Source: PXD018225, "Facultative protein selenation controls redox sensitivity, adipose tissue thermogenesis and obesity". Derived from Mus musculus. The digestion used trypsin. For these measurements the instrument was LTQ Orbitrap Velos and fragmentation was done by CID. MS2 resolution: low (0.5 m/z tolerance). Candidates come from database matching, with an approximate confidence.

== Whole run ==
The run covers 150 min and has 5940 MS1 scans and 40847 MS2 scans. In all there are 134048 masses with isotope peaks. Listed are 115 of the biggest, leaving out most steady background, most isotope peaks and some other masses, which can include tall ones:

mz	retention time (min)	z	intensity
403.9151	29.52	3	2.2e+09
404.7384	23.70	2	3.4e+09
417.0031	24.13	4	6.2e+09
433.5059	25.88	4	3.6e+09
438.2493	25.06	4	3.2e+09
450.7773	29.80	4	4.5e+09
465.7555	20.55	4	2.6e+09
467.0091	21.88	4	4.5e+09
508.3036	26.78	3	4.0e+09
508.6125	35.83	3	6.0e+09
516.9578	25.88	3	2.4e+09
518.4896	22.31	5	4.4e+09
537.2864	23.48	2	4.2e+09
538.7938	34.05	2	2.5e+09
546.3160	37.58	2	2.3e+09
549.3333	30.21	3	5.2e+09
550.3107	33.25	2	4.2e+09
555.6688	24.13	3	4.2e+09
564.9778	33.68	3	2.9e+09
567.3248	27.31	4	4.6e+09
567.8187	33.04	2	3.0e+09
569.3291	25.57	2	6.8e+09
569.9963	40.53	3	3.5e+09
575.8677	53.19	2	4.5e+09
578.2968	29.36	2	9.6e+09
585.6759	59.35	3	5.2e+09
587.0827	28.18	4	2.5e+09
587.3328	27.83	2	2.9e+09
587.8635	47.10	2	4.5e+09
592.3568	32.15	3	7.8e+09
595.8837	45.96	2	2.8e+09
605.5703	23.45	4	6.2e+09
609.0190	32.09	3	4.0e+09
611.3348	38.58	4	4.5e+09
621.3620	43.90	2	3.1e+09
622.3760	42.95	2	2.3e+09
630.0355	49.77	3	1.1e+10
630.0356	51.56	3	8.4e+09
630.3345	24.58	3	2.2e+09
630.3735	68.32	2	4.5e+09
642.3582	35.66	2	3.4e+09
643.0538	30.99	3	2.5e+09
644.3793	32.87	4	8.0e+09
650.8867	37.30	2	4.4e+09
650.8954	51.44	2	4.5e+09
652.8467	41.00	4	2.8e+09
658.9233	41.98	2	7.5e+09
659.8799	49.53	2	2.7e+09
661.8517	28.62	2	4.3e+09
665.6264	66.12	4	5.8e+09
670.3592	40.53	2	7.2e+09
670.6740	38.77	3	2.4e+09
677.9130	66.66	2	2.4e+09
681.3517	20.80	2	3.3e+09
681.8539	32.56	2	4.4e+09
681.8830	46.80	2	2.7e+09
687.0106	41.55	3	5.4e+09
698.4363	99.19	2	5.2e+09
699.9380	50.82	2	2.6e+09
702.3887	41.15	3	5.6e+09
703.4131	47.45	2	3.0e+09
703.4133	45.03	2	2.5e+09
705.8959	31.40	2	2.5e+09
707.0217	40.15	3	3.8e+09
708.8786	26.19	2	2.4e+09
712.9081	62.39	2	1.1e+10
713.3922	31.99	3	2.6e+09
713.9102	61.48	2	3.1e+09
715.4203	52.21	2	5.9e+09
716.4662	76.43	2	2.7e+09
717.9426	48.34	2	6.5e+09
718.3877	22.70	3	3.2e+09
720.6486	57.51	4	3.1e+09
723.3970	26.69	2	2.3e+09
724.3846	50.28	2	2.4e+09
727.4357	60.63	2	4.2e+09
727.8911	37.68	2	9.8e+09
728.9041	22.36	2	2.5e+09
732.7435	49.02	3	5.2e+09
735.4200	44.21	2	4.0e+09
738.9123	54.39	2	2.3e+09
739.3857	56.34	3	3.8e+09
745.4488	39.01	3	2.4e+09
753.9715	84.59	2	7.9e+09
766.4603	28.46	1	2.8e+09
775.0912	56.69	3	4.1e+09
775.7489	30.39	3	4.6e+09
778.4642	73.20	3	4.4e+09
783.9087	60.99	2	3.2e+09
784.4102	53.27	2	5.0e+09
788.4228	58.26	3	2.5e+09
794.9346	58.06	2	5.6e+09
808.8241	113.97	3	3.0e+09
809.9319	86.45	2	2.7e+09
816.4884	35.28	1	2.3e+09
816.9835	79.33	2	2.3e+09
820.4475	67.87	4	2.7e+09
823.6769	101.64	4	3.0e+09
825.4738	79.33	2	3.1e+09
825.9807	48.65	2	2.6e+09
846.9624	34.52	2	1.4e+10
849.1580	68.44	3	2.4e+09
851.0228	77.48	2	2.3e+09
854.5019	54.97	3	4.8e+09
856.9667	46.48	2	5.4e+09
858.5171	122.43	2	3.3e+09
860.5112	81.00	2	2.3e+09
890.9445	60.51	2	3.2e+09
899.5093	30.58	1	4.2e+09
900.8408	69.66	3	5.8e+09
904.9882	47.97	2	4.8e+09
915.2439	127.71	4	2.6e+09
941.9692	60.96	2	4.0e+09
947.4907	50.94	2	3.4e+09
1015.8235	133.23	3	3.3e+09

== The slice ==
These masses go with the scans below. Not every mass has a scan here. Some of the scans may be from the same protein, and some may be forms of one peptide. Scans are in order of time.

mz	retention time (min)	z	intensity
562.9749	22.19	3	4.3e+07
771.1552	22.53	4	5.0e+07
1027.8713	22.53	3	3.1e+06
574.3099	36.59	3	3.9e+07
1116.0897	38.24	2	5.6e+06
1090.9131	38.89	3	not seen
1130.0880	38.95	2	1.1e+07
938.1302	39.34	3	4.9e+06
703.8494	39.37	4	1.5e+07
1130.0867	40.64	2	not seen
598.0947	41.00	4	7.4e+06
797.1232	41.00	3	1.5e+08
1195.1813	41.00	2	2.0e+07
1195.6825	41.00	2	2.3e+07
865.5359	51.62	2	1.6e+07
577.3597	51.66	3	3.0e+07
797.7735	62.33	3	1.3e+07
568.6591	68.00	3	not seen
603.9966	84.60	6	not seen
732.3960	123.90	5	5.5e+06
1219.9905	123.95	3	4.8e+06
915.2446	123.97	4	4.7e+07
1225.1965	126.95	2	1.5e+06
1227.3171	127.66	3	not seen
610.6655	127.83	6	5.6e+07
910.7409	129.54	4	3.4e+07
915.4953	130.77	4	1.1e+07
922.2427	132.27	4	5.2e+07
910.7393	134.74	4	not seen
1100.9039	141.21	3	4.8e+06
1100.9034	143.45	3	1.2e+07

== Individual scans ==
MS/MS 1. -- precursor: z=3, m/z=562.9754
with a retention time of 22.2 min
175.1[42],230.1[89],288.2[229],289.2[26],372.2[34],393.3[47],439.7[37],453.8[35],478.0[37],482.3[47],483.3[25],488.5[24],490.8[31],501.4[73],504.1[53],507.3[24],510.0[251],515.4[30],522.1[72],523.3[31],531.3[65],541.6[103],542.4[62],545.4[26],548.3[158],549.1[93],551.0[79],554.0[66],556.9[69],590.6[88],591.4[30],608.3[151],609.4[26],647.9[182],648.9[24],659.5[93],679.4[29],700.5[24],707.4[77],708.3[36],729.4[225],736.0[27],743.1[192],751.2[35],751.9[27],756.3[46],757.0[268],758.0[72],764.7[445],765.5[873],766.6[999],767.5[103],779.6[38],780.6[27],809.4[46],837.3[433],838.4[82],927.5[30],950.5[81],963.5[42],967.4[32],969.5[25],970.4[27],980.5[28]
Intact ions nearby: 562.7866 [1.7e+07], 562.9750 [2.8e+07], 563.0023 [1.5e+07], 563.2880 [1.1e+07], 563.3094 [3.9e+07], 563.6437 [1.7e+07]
ID: (tmt)-YGTGVGYC(nem)K(tmt)R [firm, 99%]
Protein: Acyl-CoA dehydrogenase family member 11 (Acad11, Q80XL6)
Ions assigned:
ion	m/z
y1	175.1
y5	980.5
y5++	490.8
y9++	647.9
b1	393.3
b4	608.3
b5	707.4
b6	764.7
b7	927.5
b9++	757.0
b4 isotope	609.4
b5 isotope	708.3

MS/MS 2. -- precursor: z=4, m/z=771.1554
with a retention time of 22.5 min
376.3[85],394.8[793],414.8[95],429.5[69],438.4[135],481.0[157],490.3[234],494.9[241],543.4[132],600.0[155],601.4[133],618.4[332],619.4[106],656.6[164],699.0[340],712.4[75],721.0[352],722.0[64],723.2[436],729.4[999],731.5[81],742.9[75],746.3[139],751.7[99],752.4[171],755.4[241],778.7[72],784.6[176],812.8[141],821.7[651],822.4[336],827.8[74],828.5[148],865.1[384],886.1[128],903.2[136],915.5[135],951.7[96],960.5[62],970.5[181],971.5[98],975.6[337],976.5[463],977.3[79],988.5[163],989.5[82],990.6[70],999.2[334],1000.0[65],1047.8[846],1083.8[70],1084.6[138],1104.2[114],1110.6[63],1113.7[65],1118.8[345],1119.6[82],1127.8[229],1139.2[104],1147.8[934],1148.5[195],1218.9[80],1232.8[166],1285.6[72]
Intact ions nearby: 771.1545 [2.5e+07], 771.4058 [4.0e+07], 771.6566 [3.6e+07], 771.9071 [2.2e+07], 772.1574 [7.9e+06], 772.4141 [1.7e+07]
ID: (tmt)-TGREDSLPPEEAREPSGESPIQNK(tmt) [firm, 99%]
Protein: Erlin-1 (Erlin1, Q91X78)
Ions assigned:
ion	m/z
y1	376.3
y2	490.3
y3	618.4
y4	731.5
y5	828.5
y5++	414.8
y6	915.5
y10	1285.6
y13++	821.7
y14++	886.1
y16++	999.2
y17++	1047.8
y17+++	699.0
y18++	1104.2
y19++	1147.8
b5++	394.8
b6++	438.4
b7	988.5
b7++	494.9
b8++	543.4
b10++	656.6
b11++	721.0
b14+++	600.0
b18+++	723.2
b19++	1127.8
b19+++	752.4
b20+++	784.6
b21++	1232.8
b22+++	865.1
y3-NH3	601.4
b7-H2O	970.5
b19-H2O++	1118.8
a7	960.5
y3 isotope	619.4
b7 isotope	989.5

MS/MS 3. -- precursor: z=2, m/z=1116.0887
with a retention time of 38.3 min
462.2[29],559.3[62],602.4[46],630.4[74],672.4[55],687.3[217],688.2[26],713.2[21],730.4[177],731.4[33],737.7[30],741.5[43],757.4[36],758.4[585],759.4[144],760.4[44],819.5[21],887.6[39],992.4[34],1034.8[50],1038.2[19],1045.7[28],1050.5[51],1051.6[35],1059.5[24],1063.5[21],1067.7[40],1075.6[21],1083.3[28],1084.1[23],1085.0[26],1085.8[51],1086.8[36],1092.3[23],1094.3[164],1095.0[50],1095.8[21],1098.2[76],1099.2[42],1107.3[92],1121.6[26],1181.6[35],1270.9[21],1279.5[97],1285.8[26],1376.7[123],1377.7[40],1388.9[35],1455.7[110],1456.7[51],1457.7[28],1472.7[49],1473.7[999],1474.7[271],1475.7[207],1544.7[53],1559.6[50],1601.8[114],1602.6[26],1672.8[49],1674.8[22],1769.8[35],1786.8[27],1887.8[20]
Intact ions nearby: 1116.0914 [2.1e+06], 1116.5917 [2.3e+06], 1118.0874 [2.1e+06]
ID: (tmt)-NTNAGAPPGTAYQSPLSLSR [firm, 99%]
Protein: 2-oxoglutarate dehydrogenase complex component E1 (Ogdh, Q60597)
Ions assigned:
ion	m/z
y4	462.2
y6	672.4
y7	759.4
y9	1050.5
y10	1121.6
y12	1279.5
y13	1376.7
y14	1473.7
y15	1544.7
y16	1601.8
y17	1672.8
y18	1786.8
b3	559.3
b4	630.4
b5	687.3
b6	758.4
b11	1181.6
b13	1472.7
b14	1559.6
b9-NH3	992.4
b13-NH3	1455.7
a4	602.4
a6	730.4
precursor-H2O++	1107.3
b5 isotope	688.2
y7 isotope	760.4
y9 isotope	1051.6
y13 isotope	1377.7
y14 isotope	1474.7
y16 isotope	1602.6

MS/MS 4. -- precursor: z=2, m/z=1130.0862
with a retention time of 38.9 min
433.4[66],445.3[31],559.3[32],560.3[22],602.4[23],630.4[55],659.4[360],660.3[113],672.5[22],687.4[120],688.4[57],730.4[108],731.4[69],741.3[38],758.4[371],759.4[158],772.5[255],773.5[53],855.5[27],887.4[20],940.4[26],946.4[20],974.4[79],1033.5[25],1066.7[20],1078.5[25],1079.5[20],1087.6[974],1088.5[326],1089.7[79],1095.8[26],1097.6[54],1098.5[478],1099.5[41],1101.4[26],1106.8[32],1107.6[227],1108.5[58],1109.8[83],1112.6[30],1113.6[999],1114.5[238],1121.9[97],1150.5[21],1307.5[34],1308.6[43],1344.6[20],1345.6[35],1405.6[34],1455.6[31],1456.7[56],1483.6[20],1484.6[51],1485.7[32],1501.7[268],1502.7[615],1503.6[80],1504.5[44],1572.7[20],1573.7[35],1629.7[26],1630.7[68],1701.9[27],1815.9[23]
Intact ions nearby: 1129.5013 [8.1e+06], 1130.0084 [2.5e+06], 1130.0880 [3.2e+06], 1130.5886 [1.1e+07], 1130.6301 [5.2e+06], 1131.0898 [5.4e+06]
ID: (tmt)-NTNAGAPPGT(fo)AYQSPLSLSR [speculative, 30%]; or (tmt)-NTNAGAPPGTAYQS(fo)PLSLSR [speculative, 5%]
Protein: 2-oxoglutarate dehydrogenase complex component E1 (Ogdh, Q60597), if the peptide is right
Ions assigned, assuming the first:
ion	m/z
y6	672.5
y7	759.4
y8	887.4
y12	1307.5
y14	1501.7
y15	1572.7
y16	1629.7
b2	445.3
b3	559.3
b4	630.4
b5	687.4
b6	758.4
b7	855.5
y9-NH3	1033.5
b6-NH3	741.3
a4	602.4
a5	659.4
a6	730.4
precursor-NH3++	1121.9
b5 isotope	688.4

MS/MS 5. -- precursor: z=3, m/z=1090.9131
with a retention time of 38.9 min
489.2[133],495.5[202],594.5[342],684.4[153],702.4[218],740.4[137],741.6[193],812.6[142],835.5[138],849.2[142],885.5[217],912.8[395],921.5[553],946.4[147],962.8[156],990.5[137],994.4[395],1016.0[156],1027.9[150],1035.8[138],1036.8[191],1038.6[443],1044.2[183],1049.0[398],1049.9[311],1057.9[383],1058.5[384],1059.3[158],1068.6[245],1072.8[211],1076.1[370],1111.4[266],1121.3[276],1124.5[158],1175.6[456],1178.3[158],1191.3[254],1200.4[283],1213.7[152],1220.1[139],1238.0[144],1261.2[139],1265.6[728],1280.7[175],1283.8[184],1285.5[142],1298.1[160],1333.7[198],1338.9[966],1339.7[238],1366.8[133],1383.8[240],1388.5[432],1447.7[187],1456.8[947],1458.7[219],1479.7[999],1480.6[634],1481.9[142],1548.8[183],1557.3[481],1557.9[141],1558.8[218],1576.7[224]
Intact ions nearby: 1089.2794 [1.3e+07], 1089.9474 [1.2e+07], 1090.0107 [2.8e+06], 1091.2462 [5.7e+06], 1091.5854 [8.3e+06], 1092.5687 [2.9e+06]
ID: (tmt)-QHVFPAEK(tmt)EVAEYYAQSGNSAEK(tmt) picked at isotope +1 [firm, 98%]
Protein: Acyl-CoA dehydrogenase family member 11 (Acad11, Q80XL6)
Ions assigned:
ion	m/z
y7	921.5
y10	1283.8
y19++	1265.6
y20++	1338.9
y21++	1388.5
y22++	1456.8
b2	495.5
b3	594.5
b4	741.6
b7	1038.6
b10++	812.6
b12++	912.8
b13++	994.4
b14++	1076.1
b15++	1111.4
b16++	1175.6

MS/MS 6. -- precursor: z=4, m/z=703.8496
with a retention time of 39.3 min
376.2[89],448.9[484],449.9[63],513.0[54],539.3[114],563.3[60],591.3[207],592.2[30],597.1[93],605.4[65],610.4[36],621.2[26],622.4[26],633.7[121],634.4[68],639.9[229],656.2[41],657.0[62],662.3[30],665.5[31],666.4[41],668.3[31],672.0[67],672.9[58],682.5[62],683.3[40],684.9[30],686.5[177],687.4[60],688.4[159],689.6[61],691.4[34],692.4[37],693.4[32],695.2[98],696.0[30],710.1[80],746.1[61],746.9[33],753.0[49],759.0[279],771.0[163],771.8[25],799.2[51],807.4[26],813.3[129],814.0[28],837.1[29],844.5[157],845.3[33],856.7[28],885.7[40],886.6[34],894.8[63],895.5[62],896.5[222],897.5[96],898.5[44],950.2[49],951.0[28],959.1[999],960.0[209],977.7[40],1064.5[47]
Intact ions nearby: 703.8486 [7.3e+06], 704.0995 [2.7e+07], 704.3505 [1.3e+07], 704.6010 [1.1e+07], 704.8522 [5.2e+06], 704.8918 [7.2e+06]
ID: (tmt)-RNGHNEMDEPMFTQPLM(ox)YK(tmt) [firm, 99%]
Protein: 2-oxoglutarate dehydrogenase complex component E1 (Ogdh, Q60597)
Ions assigned:
ion	m/z
y1	376.2
y2	539.3
y3	686.5
y5	896.5
y5++	448.9
b11++	771.0
b12++	844.5
b13+++	597.1
b14++	959.1
b14+++	639.9
b17+++	759.0
b18+++	813.3
y3 isotope	687.4
y5 isotope	897.5

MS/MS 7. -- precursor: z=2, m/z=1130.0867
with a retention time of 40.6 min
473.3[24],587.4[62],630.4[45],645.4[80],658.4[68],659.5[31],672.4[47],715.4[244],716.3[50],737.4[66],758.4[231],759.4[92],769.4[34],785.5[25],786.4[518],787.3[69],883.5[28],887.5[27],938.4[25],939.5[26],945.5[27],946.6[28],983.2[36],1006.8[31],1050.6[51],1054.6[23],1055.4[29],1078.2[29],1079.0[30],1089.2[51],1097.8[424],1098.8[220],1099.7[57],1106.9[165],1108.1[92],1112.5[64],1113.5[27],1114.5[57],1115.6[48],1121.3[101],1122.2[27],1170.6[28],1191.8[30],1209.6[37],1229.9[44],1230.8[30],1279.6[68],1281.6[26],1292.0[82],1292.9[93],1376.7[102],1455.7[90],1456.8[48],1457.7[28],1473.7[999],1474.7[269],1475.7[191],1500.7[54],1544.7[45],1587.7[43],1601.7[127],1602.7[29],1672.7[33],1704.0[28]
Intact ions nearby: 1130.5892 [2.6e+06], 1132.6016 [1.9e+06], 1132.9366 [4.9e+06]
Against scan 3, this peptide measures about 28.00 Da heavier. Shared peaks include scan 3's y6, y7, y9, y12, y13, y14, y15 and y16. Moved by the same mass: scan 3's b3 to 587.4, b4 to 658.4, b5 to 715.4, b6 to 786.4, b11 to 1209.6.
ID: (tmt)-NT(fo)NAGAPPGTAYQSPLSLSR [good, 85%]
Protein: 2-oxoglutarate dehydrogenase complex component E1 (Ogdh, Q60597)
Ions assigned:
ion	m/z
y6	672.4
y7	759.4
y8	887.5
y9	1050.6
y12	1279.6
y13	1376.7
y14	1473.7
y14++	737.4
y15	1544.7
y16	1601.7
b2	473.3
b3	587.4
b4	658.4
b5	715.4
b6	786.4
b7	883.5
b11	1209.6
b13	1500.7
b14	1587.7
y14-H2O	1455.7
b6-NH3	769.4
a4	630.4
a6	758.4
precursor-H2O++	1121.3
b4 isotope	659.5
b5 isotope	716.3
b6 isotope	787.3
y14-H2O isotope	1456.8
y14 isotope	1474.7
y16 isotope	1602.7

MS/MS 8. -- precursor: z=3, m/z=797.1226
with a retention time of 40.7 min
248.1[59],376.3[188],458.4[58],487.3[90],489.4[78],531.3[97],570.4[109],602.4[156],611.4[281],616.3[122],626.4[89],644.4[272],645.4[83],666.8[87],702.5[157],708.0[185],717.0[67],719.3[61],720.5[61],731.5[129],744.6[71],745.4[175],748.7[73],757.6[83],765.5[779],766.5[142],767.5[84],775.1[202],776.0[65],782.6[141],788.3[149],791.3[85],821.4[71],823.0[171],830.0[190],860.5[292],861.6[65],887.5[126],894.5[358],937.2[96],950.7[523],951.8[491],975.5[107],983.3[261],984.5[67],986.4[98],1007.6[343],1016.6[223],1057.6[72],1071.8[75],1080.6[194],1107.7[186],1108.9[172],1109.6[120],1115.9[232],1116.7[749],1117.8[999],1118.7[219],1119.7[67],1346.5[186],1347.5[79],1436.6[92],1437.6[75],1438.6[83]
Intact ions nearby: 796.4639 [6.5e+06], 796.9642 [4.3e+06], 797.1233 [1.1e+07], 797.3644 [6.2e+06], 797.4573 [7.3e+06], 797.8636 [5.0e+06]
ID: (tmt)-QEEELQAK(tmt)DEELLK(tmt) [firm, 99%]
Protein: Myosin-10 (Myh10, Q61879)
Ions assigned:
ion	m/z
y1	376.3
y2	489.4
y3	602.4
y4	731.5
y5	860.5
y6	975.5
y7++	666.8
y8++	702.5
y10++	823.0
y11++	887.5
y13++	1016.6
b2	487.3
b3	616.3
b4	745.4
b6	986.4
b7	1057.6
b8++	708.0
b9++	765.5
b10++	830.0
b11++	894.5
b12++	950.7
b13++	1007.6
precursor-H2O+++	791.3
y5 isotope	861.6

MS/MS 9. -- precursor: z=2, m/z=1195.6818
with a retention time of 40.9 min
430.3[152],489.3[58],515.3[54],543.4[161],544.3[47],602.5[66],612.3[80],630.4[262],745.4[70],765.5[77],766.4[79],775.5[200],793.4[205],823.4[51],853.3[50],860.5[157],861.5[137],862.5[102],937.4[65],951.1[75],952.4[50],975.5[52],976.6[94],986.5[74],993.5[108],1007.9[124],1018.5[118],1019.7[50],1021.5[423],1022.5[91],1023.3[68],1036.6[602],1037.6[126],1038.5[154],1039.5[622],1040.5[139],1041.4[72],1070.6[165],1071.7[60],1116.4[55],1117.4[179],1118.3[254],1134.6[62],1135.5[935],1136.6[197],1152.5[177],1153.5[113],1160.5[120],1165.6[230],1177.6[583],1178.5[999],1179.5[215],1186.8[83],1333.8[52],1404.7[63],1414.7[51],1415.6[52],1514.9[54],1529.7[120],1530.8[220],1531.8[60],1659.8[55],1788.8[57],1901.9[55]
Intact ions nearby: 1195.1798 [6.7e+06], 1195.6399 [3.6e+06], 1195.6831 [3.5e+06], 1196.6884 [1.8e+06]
ID: (tmt)-QEEELQAK(tmt)DEELLK(tmt) picked at isotope +1 [good, 90%]
Protein: Myosin-10 (Myh10, Q61879)
Ions assigned:
ion	m/z
y2	489.3
y3	602.5
y5	860.5
y6	975.5
y9++	766.4
b4	745.4
b6	986.5
b8	1414.7
b9	1529.7
b9++	765.5
b12++	951.1
y9-NH3	1514.9
b7-H2O	1039.5
b13++ or y13-H2O++	1007.9
b8 isotope	1415.6

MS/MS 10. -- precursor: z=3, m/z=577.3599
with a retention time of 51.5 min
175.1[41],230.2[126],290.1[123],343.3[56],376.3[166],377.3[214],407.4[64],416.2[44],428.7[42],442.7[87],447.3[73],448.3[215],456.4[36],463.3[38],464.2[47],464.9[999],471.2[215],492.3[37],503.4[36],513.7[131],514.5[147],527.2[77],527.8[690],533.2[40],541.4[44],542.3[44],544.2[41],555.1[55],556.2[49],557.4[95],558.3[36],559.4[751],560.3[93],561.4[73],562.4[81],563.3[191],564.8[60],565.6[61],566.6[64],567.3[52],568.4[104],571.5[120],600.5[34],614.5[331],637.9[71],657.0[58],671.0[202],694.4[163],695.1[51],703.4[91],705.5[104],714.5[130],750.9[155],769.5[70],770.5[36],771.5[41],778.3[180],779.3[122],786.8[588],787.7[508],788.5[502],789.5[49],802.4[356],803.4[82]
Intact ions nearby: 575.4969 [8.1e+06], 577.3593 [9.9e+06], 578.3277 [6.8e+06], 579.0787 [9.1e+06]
ID: (tmt)-LLK(tmt)DVEALSQR [firm, 99%]
Protein: Myosin-10 (Myh10, Q61879)
Ions assigned:
ion	m/z
y1	175.1
y4	503.4
y6	703.4
y7	802.4
y9++	637.9
y10++	694.4
b1	343.3
b2	456.4
b4++	464.9
b5++	514.5
b7++	614.5
b8++	671.0
b9++	714.5
b10++	778.3
b9-H2O++	705.5
precursor-H2O+++	571.5
y7 isotope	803.4

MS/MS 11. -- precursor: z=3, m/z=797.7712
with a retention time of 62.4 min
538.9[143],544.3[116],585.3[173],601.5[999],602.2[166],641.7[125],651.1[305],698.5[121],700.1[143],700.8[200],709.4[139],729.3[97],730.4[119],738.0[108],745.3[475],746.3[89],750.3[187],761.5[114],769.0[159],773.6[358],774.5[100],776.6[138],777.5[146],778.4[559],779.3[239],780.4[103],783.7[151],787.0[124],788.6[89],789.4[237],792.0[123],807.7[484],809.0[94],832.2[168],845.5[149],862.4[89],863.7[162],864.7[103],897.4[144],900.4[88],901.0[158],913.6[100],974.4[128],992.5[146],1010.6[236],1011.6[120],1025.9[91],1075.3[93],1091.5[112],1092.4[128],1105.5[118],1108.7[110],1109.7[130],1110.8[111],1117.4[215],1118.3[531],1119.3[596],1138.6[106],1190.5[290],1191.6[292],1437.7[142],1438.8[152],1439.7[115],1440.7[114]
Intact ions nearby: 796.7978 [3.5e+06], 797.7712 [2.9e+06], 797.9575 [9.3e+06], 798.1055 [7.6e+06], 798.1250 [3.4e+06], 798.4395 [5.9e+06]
ID: (tmt)-NTFHK(tmt)DVVVDLVC(nem)YR [firm, 99%]
Protein: 2-oxoglutarate dehydrogenase complex component E1 (Ogdh, Q60597)
Ions assigned:
ion	m/z
y5	778.4
y7	992.5
y8	1091.5
y9	1190.5
y11++	832.2
y12++	900.4
b4	729.3
b6++	601.5
b7++	651.1
b9++	750.3
b10++	807.7
b12++	913.6
y13++ or y7-H2O	974.4
precursor-H2O+++	792.0
y5 isotope	779.3

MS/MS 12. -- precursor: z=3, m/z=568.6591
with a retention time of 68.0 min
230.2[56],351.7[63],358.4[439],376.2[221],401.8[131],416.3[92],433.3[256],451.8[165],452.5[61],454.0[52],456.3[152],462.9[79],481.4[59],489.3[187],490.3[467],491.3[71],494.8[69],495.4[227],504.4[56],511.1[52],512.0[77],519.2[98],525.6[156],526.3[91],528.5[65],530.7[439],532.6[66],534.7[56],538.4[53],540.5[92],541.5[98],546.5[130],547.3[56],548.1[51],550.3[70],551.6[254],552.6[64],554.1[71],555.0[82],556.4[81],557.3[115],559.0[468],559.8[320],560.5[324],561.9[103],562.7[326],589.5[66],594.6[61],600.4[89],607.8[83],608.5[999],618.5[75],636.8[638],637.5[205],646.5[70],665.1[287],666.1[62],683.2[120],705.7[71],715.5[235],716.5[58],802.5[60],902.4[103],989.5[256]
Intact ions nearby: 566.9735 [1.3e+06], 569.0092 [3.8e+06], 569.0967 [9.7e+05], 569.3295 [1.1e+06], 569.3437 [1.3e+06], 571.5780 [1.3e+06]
ID: (tmt)-IGNMWASPELK(tmt) [firm, 99%]
Protein: Protein transport protein Sec16A (Sec16a, E9QAT4)
Ions assigned:
ion	m/z
y1	376.2
y2	489.3
y3	618.5
y4	715.5
y5	802.5
y5++	401.8
y7++	530.7
b5++	416.3
b6	902.4
b6++	451.8
b7	989.5
b7++	495.4
b9++	608.5
b10++	665.1
y3-H2O	600.4
y4++ or y1-H2O	358.4
precursor-H2O+++	562.7
y4 isotope	716.5

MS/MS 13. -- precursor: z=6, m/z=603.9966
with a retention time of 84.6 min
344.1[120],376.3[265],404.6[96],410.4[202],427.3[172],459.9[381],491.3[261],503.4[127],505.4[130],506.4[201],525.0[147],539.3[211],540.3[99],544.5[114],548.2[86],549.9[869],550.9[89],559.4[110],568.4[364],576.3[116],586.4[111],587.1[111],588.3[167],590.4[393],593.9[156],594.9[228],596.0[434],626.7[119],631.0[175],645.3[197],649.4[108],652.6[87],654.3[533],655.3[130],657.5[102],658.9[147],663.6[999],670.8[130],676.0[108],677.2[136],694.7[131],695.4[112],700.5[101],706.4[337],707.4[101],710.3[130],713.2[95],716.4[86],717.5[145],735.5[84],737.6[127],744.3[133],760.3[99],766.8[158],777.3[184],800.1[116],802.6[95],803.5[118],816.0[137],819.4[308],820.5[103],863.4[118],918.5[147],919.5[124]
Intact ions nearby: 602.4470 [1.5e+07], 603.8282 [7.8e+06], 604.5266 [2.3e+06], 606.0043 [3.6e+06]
ID: (tmt)-YAELLVSQGVVNQPEYEEEISK(tmt)YDK(tmt) picked at isotope +1 [firm, 98%]
Protein: 2-oxoglutarate dehydrogenase complex component E1 (Ogdh, Q60597)
Ions assigned:
ion	m/z
y1	376.3
y2	491.3
y3	654.3
y5++	549.9
y12+++	663.6
b4	706.4
b5	819.4
b6	918.5
b6++	459.9
b9++	596.0
b13++	816.0
y3 isotope	655.3
b4 isotope	707.4
b5 isotope	820.5

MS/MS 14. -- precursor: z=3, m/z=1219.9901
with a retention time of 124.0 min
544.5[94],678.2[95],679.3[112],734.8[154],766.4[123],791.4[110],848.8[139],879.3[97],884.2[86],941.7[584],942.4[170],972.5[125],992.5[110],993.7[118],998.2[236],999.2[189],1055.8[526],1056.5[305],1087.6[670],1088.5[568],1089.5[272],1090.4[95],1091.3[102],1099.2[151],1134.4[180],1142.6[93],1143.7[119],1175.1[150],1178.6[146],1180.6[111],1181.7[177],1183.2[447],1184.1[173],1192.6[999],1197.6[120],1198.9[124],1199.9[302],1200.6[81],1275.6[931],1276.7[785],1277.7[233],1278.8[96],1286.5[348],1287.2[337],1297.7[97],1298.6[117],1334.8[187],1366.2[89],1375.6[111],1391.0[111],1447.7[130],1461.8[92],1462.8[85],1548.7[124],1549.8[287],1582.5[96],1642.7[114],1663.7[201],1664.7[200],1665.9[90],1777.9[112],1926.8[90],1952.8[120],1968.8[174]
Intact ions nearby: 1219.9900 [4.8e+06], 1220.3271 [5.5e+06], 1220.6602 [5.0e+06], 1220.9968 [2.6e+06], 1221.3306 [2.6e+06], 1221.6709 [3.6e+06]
ID: (tmt)-GHHVAQLDPLGILDADLDSSVPADIISSTDK(tmt) [firm, 99%]
Protein: 2-oxoglutarate dehydrogenase complex component E1 (Ogdh, Q60597)
Ions assigned:
ion	m/z
y4	679.3
y5	766.4
y6	879.3
y7	992.5
y9	1178.6
y10	1275.6
y12	1461.8
y13	1548.7
y14	1663.7
y23++	1286.5
y28++	1549.8
b7	972.5
b8	1087.6
b8++	544.5
b10	1297.7
b15++	884.2
b16++	941.7
b17++	998.2
b18++	1055.8
b19++	1099.2
b20++	1142.6
b21++	1192.6
b29+++	1056.5
y20-H2O++	1143.7
y24-H2O++	1334.8
b21-H2O++	1183.2
b8 isotope	1088.5
y10 isotope	1276.7
y12 isotope	1462.8
y14 isotope	1664.7

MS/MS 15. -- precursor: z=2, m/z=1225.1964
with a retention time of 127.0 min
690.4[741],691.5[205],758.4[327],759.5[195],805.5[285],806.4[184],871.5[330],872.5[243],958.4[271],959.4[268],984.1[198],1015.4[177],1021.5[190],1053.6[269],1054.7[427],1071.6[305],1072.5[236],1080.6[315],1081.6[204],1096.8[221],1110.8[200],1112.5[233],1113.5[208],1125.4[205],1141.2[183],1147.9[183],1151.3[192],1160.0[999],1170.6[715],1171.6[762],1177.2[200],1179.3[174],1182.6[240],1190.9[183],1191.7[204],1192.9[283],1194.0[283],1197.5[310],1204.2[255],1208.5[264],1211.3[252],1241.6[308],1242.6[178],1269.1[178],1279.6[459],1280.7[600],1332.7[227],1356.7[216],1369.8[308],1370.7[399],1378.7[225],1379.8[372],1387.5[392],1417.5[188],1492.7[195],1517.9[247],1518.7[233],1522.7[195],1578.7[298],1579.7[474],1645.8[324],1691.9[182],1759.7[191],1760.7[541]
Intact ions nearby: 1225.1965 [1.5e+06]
ID: (tmt)-ASEQILSLVAQFQN(deam)NSK(tmt)L [fair, 70%]; or (tmt)-ASEQILSLVAQ(deam)FQNNSK(tmt)L [speculative, 10%]; or (tmt)-ASEQILSLVAQFQ(deam)NNSK(tmt)L [speculative, 5%]
Protein: Malonyl-CoA decarboxylase, mitochondrial (Mlycd, Q99J39)
Ions assigned, assuming the first:
ion	m/z
y4	690.4
y5	805.5
y7	1080.6
y8	1208.5
y9	1279.6
y10	1378.7
y12	1578.7
y13	1691.9
b5	758.4
b6	871.5
b7	958.4
b8	1071.6
b9	1170.6
b10	1241.6
b11	1369.8
b8-H2O	1053.6
b8-NH3	1054.7
y4 isotope	691.5
b5 isotope	759.5
y5 isotope	806.4
b8 isotope	1072.5
y7 isotope	1081.6
b10 isotope	1242.6

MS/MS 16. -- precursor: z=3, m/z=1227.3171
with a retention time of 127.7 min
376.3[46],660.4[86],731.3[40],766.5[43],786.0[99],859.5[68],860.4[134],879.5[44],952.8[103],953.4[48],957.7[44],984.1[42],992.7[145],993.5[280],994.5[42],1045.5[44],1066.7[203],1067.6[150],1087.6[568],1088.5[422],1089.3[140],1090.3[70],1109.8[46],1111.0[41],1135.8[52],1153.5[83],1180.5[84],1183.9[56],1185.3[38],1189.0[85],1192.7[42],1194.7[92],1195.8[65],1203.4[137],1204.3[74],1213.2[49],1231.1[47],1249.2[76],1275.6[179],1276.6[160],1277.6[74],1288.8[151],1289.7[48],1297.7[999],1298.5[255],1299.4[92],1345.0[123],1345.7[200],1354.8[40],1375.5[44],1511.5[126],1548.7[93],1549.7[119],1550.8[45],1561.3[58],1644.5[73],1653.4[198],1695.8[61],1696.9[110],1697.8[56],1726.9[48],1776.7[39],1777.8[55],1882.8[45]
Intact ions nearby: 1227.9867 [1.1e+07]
Against scan 14, the neutral mass is about 21.98 Da heavier. The peaks in common include that scan's b8, b10, y5, y6, y7, y10 and y13. Moved by the same mass, divided by the ion's charge: that scan's b16++ to 952.8, b18++ to 1066.7, b20++ to 1153.5, b21++ to 1203.4.
ID: (tmt)-GHHVAQLDPLGILDADLDSSVPADIISSTDK(tmt) with a sodium ion in place of a proton (+21.982 Da); the site is not settled [good, 90%]
Protein: 2-oxoglutarate dehydrogenase complex component E1 (Ogdh, Q60597)
Ions assigned:
ion	m/z
y1	376.3
y5	766.5
y6	879.5
y7	992.7
y10	1275.6
y13	1548.7
y15	1776.7
y16++	957.7
b4	660.4
b6	859.5
b8	1087.6
b10	1297.7
b14	1695.8
b16++	952.8
b18++	1066.7
b20++	1153.5
b21++	1203.4
b24++	1345.0
y17-H2O++	984.1
y24-H2O++	1345.7
b8 isotope	1088.5
y10 isotope	1276.6

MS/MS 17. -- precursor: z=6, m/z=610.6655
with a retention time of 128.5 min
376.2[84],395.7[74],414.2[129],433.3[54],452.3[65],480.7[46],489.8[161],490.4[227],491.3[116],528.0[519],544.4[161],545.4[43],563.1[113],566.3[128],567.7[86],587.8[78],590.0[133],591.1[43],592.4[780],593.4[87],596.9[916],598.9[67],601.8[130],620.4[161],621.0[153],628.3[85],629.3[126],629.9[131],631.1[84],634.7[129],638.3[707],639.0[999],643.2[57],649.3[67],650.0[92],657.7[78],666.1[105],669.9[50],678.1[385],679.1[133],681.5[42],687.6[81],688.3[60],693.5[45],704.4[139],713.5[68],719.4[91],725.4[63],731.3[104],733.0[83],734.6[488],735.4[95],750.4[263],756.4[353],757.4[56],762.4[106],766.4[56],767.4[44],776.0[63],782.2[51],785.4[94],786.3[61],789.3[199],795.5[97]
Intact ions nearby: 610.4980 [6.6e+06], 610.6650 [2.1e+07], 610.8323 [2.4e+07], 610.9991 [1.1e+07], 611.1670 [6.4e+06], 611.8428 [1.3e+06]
ID: (tmt)-GHHVAQLDPLGILDADLDSSVPADIISSTDK(tmt) picked at isotope +1 [firm, 99%]
Protein: 2-oxoglutarate dehydrogenase complex component E1 (Ogdh, Q60597)
Ions assigned:
ion	m/z
y1	376.2
y3	592.4
y5	766.4
y10++	638.3
b8++	544.4
b11++	678.1
b12++	734.6
b5-H2O	713.5
y9++ or b15+++	590.0
b5 or y12++	731.3
y3 isotope	593.4

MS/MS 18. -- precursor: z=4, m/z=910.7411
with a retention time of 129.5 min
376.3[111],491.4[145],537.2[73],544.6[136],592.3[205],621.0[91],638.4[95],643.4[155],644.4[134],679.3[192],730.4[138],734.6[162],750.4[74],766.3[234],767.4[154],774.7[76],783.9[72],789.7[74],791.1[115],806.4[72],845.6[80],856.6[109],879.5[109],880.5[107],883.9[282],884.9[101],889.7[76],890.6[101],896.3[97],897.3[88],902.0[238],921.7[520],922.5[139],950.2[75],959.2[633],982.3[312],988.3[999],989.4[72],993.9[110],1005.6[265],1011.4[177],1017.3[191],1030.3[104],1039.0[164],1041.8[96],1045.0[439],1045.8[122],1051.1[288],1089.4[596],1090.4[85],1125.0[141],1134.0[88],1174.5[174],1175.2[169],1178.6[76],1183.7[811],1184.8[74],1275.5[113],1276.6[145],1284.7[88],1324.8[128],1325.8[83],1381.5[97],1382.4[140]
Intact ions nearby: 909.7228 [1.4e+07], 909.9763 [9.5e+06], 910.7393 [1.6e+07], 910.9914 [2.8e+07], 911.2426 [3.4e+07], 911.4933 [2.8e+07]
ID: no confident match

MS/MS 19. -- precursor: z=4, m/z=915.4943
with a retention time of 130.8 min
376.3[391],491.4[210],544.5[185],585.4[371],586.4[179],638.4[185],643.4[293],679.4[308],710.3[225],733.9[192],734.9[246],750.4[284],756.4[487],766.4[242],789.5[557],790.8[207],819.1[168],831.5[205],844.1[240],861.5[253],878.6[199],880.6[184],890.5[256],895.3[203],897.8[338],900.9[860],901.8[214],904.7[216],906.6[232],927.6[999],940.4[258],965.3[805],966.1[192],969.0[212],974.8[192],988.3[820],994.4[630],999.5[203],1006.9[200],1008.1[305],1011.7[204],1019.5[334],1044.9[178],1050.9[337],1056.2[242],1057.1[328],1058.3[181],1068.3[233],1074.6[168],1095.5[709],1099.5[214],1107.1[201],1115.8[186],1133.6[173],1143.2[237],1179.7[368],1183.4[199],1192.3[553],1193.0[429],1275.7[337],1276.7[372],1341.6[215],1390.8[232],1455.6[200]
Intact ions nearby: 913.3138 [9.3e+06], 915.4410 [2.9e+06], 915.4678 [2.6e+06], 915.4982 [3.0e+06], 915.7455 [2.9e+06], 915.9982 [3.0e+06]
ID: (tmt)-GHHVAQLDPLGILDADLDSSVPADIISSTDK(tmt) picked at isotope +1 [fair, 65%]; or (tmt)-GHHVAQ(deam)LDPLGILDADLDSSVPADIISSTDK(tmt) [speculative, 20%]
Protein: 2-oxoglutarate dehydrogenase complex component E1 (Ogdh, Q60597), if the peptide is right
Ions assigned, assuming the first:
ion	m/z
y1	376.3
y2	491.4
y4	679.4
y5	766.4
y10	1275.7
y10++	638.4
b8++	544.5
b19++	1099.5
b21++	1192.3
b25+++	927.6
b26+++	965.3
y6-H2O	861.5
b20-H2O++	1133.6
a6	831.5

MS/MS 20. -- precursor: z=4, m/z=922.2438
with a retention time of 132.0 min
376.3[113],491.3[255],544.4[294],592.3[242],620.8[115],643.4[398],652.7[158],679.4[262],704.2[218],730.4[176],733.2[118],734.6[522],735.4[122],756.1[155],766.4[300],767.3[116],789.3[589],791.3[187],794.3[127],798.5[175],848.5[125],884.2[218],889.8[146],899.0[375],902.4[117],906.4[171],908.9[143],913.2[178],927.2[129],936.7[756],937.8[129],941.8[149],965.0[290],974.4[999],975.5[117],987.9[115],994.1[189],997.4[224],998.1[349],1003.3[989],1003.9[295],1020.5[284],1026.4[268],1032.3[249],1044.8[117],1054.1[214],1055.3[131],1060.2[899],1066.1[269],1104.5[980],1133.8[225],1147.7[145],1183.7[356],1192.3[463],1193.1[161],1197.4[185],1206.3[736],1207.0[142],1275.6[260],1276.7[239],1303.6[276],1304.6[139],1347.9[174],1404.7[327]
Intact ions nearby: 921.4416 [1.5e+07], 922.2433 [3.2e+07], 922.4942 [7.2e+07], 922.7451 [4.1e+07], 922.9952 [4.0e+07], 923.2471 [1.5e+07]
ID: (tmt)-GHHVAQLDPLGILDADLDSSVPADIIS(fo)STDK(tmt) [tentative, 45%]; or (tmt)-GHHVAQLDPLGILDADLDS(fo)SVPADIISSTDK(tmt) [speculative, 15%]; or (tmt)-GHHVAQLDPLGILDADLDSS(fo)VPADIISSTDK(tmt) [speculative, 15%]
Protein: 2-oxoglutarate dehydrogenase complex component E1 (Ogdh, Q60597), if the peptide is right
Ions assigned, assuming the first:
ion	m/z
y1	376.3
y2	491.3
y3	592.3
y4	679.4
y5	794.3
y7	1020.5
y9	1206.3
y10	1303.6
b8++	544.4
b12++	734.6
b14++	848.5
b15++	884.2
b16++	941.8
b17++	998.1
b18+++	704.2
b19+++	733.2
b21++	1192.3
b25+++	927.2
b26+++	965.0
b27+++	1003.3
b28+++	1032.3
b29+++	1066.1
b30+++	1104.5
y10 isotope	1304.6

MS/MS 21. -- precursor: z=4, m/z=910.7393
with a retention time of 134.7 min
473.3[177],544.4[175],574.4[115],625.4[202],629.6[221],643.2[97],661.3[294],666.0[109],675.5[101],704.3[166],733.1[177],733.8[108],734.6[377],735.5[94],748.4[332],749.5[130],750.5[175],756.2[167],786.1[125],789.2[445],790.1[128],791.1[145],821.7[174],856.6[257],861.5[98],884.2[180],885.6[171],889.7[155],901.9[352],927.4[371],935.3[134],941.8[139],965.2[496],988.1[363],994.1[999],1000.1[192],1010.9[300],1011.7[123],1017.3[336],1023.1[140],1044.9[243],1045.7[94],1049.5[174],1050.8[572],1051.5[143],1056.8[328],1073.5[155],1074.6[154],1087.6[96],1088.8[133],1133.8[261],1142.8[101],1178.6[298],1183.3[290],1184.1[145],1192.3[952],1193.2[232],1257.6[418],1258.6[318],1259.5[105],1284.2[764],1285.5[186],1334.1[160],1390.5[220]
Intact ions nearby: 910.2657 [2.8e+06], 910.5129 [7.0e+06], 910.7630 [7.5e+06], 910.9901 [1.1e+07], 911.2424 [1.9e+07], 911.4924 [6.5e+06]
Against scan 14, the neutral mass is about 18.02 Da lighter. Shared peaks include that scan's b8, b8++, b15++, b16++, b20++, b21++ and b29+++. Moved by the same mass: scan 14's y4 to 661.3, y5 to 748.4, y6 to 861.5, y10 to 1257.6.
ID: (tmt)-GHHVAQLDPLGILDADLDSSVPADIISSTD(-h2o)K(tmt) [fair, 80%]
Protein: 2-oxoglutarate dehydrogenase complex component E1 (Ogdh, Q60597), if the peptide is right
Ions assigned:
ion	m/z
y2	473.3
y3	574.4
y4	661.3
y5	748.4
y6	861.5
y10	1257.6
b8	1087.6
b8++	544.4
b12++	734.6
b13++	791.1
b15++	884.2
b16++	941.8
b20++	1142.8
b21++	1192.3
b25++	1390.5
b25+++	927.4
b26+++	965.2
b27+++	994.1
b28+++	1023.1
b29+++	1056.8
b20-H2O++	1133.8
b21-H2O++	1183.3
y5 isotope	749.5
y10 isotope	1258.6

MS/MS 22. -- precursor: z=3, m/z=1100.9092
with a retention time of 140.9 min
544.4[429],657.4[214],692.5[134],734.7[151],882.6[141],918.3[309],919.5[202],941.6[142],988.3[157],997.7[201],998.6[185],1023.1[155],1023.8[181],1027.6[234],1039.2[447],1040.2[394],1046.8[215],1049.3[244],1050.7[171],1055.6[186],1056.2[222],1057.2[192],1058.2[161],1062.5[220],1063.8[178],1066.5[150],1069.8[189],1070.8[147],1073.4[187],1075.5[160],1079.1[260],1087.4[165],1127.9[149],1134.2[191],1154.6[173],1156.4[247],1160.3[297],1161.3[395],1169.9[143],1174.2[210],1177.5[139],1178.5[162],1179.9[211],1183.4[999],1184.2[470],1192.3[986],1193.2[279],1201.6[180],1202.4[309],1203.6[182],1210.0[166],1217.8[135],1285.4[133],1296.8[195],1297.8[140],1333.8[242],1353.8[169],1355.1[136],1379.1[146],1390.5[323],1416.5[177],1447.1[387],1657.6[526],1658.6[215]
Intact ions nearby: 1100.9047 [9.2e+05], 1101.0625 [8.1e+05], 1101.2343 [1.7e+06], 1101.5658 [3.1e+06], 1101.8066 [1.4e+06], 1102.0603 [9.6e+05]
Compared with scan 14, this peptide measures about 357.24 Da lighter. Shared peaks include scan 14's b8++, b16++, b18++ and b21++. Shifted by that mass: that scan's y10 to 918.3 (y9 here).
ID: (tmt)-GHHVAQLDPLGILDADLDSSVPADIISSTD [fair, 75%]
Protein: 2-oxoglutarate dehydrogenase complex component E1 (Ogdh, Q60597), if the peptide is right
Ions assigned:
ion	m/z
y9	918.3
b8++	544.4
b12++	734.7
b16++	941.6
b18++	1055.6
b21++	1192.3
b24++	1333.8
b25++	1390.5
b26++	1447.1
b28+++	1023.1
b21-H2O++	1183.4
y9 isotope	919.5

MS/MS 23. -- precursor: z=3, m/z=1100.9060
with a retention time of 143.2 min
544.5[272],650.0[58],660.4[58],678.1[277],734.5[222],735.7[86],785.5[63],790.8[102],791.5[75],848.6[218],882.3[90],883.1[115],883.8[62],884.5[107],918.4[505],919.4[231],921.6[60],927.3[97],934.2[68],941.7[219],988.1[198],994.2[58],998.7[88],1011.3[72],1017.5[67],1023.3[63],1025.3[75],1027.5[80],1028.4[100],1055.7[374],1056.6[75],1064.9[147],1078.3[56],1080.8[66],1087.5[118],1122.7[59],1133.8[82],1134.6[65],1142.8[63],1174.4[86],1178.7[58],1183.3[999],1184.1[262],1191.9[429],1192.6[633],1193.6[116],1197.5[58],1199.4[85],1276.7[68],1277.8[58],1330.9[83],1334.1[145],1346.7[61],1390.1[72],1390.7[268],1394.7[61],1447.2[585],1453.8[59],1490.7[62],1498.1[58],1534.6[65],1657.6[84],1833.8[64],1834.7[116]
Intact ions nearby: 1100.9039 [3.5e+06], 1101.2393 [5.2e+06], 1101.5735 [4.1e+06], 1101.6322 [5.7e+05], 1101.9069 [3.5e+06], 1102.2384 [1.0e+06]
Against scan 14, this peptide measures about 357.25 Da lighter. Recurring here: that scan's b8, b8++, b16++, b18++ and b20++. Shifted by that mass: that scan's y10 to 918.4 (y9 here).
ID: (tmt)-GHHVAQLDPLGILDADLDSSVPADIISSTD [firm, 99%]
Protein: 2-oxoglutarate dehydrogenase complex component E1 (Ogdh, Q60597)
Ions assigned:
ion	m/z
y9	918.4
y10	1017.5
y15	1534.6
y18	1833.8
b4	660.4
b8	1087.5
b8++	544.5
b11++	678.1
b12++	734.5
b13++	790.8
b14++	848.6
b16++	941.7
b18++	1055.7
b20++	1142.8
b21++	1191.9
b24++	1334.1
b25++	1390.1
b25+++	927.3
b26++	1447.2
b20-H2O++	1133.8
b21-H2O++	1183.3
y9 isotope	919.4

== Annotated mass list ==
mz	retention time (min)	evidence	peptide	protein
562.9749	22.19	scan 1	(tmt)-YGTGVGYC(nem)K(tmt)R	Acad11
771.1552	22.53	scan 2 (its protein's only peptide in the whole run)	(tmt)-TGREDSLPPEEAREPSGESPIQNK(tmt)	Erlin1 (rests on one peptide)
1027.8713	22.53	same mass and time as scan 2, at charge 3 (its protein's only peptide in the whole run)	(tmt)-TGREDSLPPEEAREPSGESPIQNK(tmt)	Erlin1 (rests on one peptide)
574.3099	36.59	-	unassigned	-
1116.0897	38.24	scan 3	(tmt)-NTNAGAPPGTAYQSPLSLSR	Ogdh
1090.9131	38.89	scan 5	(tmt)-QHVFPAEK(tmt)EVAEYYAQSGNSAEK(tmt) picked at isotope +1	Acad11
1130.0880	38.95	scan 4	(tmt)-NTNAGAPPGT(fo)AYQSPLSLSR (only a guess)	Ogdh, if the peptide is right
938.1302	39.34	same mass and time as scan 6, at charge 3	(tmt)-RNGHNEMDEPMFTQPLM(ox)YK(tmt)	Ogdh
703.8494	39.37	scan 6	(tmt)-RNGHNEMDEPMFTQPLM(ox)YK(tmt)	Ogdh
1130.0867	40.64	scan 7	(tmt)-NT(fo)NAGAPPGTAYQSPLSLSR	Ogdh
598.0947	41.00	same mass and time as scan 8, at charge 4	(tmt)-QEEELQAK(tmt)DEELLK(tmt)	Myh10
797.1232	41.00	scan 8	(tmt)-QEEELQAK(tmt)DEELLK(tmt)	Myh10
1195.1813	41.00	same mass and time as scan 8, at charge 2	(tmt)-QEEELQAK(tmt)DEELLK(tmt)	Myh10
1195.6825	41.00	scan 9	(tmt)-QEEELQAK(tmt)DEELLK(tmt) picked at isotope +1	Myh10
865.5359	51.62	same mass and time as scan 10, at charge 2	(tmt)-LLK(tmt)DVEALSQR	Myh10
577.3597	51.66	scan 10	(tmt)-LLK(tmt)DVEALSQR	Myh10
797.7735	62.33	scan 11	(tmt)-NTFHK(tmt)DVVVDLVC(nem)YR	Ogdh
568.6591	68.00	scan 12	(tmt)-IGNMWASPELK(tmt)	Sec16a
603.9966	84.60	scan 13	(tmt)-YAELLVSQGVVNQPEYEEEISK(tmt)YDK(tmt) picked at isotope +1	Ogdh
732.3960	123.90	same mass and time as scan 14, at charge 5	(tmt)-GHHVAQLDPLGILDADLDSSVPADIISSTDK(tmt)	Ogdh
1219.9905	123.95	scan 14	(tmt)-GHHVAQLDPLGILDADLDSSVPADIISSTDK(tmt)	Ogdh
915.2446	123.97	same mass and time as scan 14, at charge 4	(tmt)-GHHVAQLDPLGILDADLDSSVPADIISSTDK(tmt)	Ogdh
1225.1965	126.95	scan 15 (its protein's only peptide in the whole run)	(tmt)-ASEQILSLVAQFQN(deam)NSK(tmt)L (site uncertain)	Mlycd (rests on one peptide)
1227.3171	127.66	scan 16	(tmt)-GHHVAQLDPLGILDADLDSSVPADIISSTDK(tmt) with a sodium ion in place of a proton (+21.982 Da); the site is not settled	Ogdh
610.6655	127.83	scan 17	(tmt)-GHHVAQLDPLGILDADLDSSVPADIISSTDK(tmt) picked at isotope +1	Ogdh
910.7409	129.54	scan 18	unassigned	-
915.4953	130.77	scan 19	(tmt)-GHHVAQLDPLGILDADLDSSVPADIISSTDK(tmt) picked at isotope +1 (uncertain)	Ogdh, if the peptide is right
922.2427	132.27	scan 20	(tmt)-GHHVAQLDPLGILDADLDSSVPADIIS(fo)STDK(tmt) (only a guess)	Ogdh, if the peptide is right
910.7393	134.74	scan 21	(tmt)-GHHVAQLDPLGILDADLDSSVPADIISSTD(-h2o)K(tmt) (uncertain)	Ogdh, if the peptide is right
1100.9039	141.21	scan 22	(tmt)-GHHVAQLDPLGILDADLDSSVPADIISSTD (uncertain)	Ogdh, if the peptide is right
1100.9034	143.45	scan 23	(tmt)-GHHVAQLDPLGILDADLDSSVPADIISSTD	Ogdh

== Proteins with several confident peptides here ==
- Scans 1 and 5: 2 peptides of Acyl-CoA dehydrogenase family member 11 (Acad11, Q80XL6). These scans cover residues 167-176 and 391-413 of its 779 residues.
- Scans 3, 6, 7, 11, 13, 14, 16, 17 and 23: 6 peptides of 2-oxoglutarate dehydrogenase complex component E1 (Ogdh, Q60597). These scans cover residues 82-101, 141-171, 495-528 and 540-564 of its 1023 residues. Scans 4, 19, 20, 21 and 22 may belong here too.
- Scans 8, 9 and 10: 2 peptides of Myosin-10 (Myh10, Q61879). These scans cover residues 850-863 and 1397-1407 of its 1976 residues.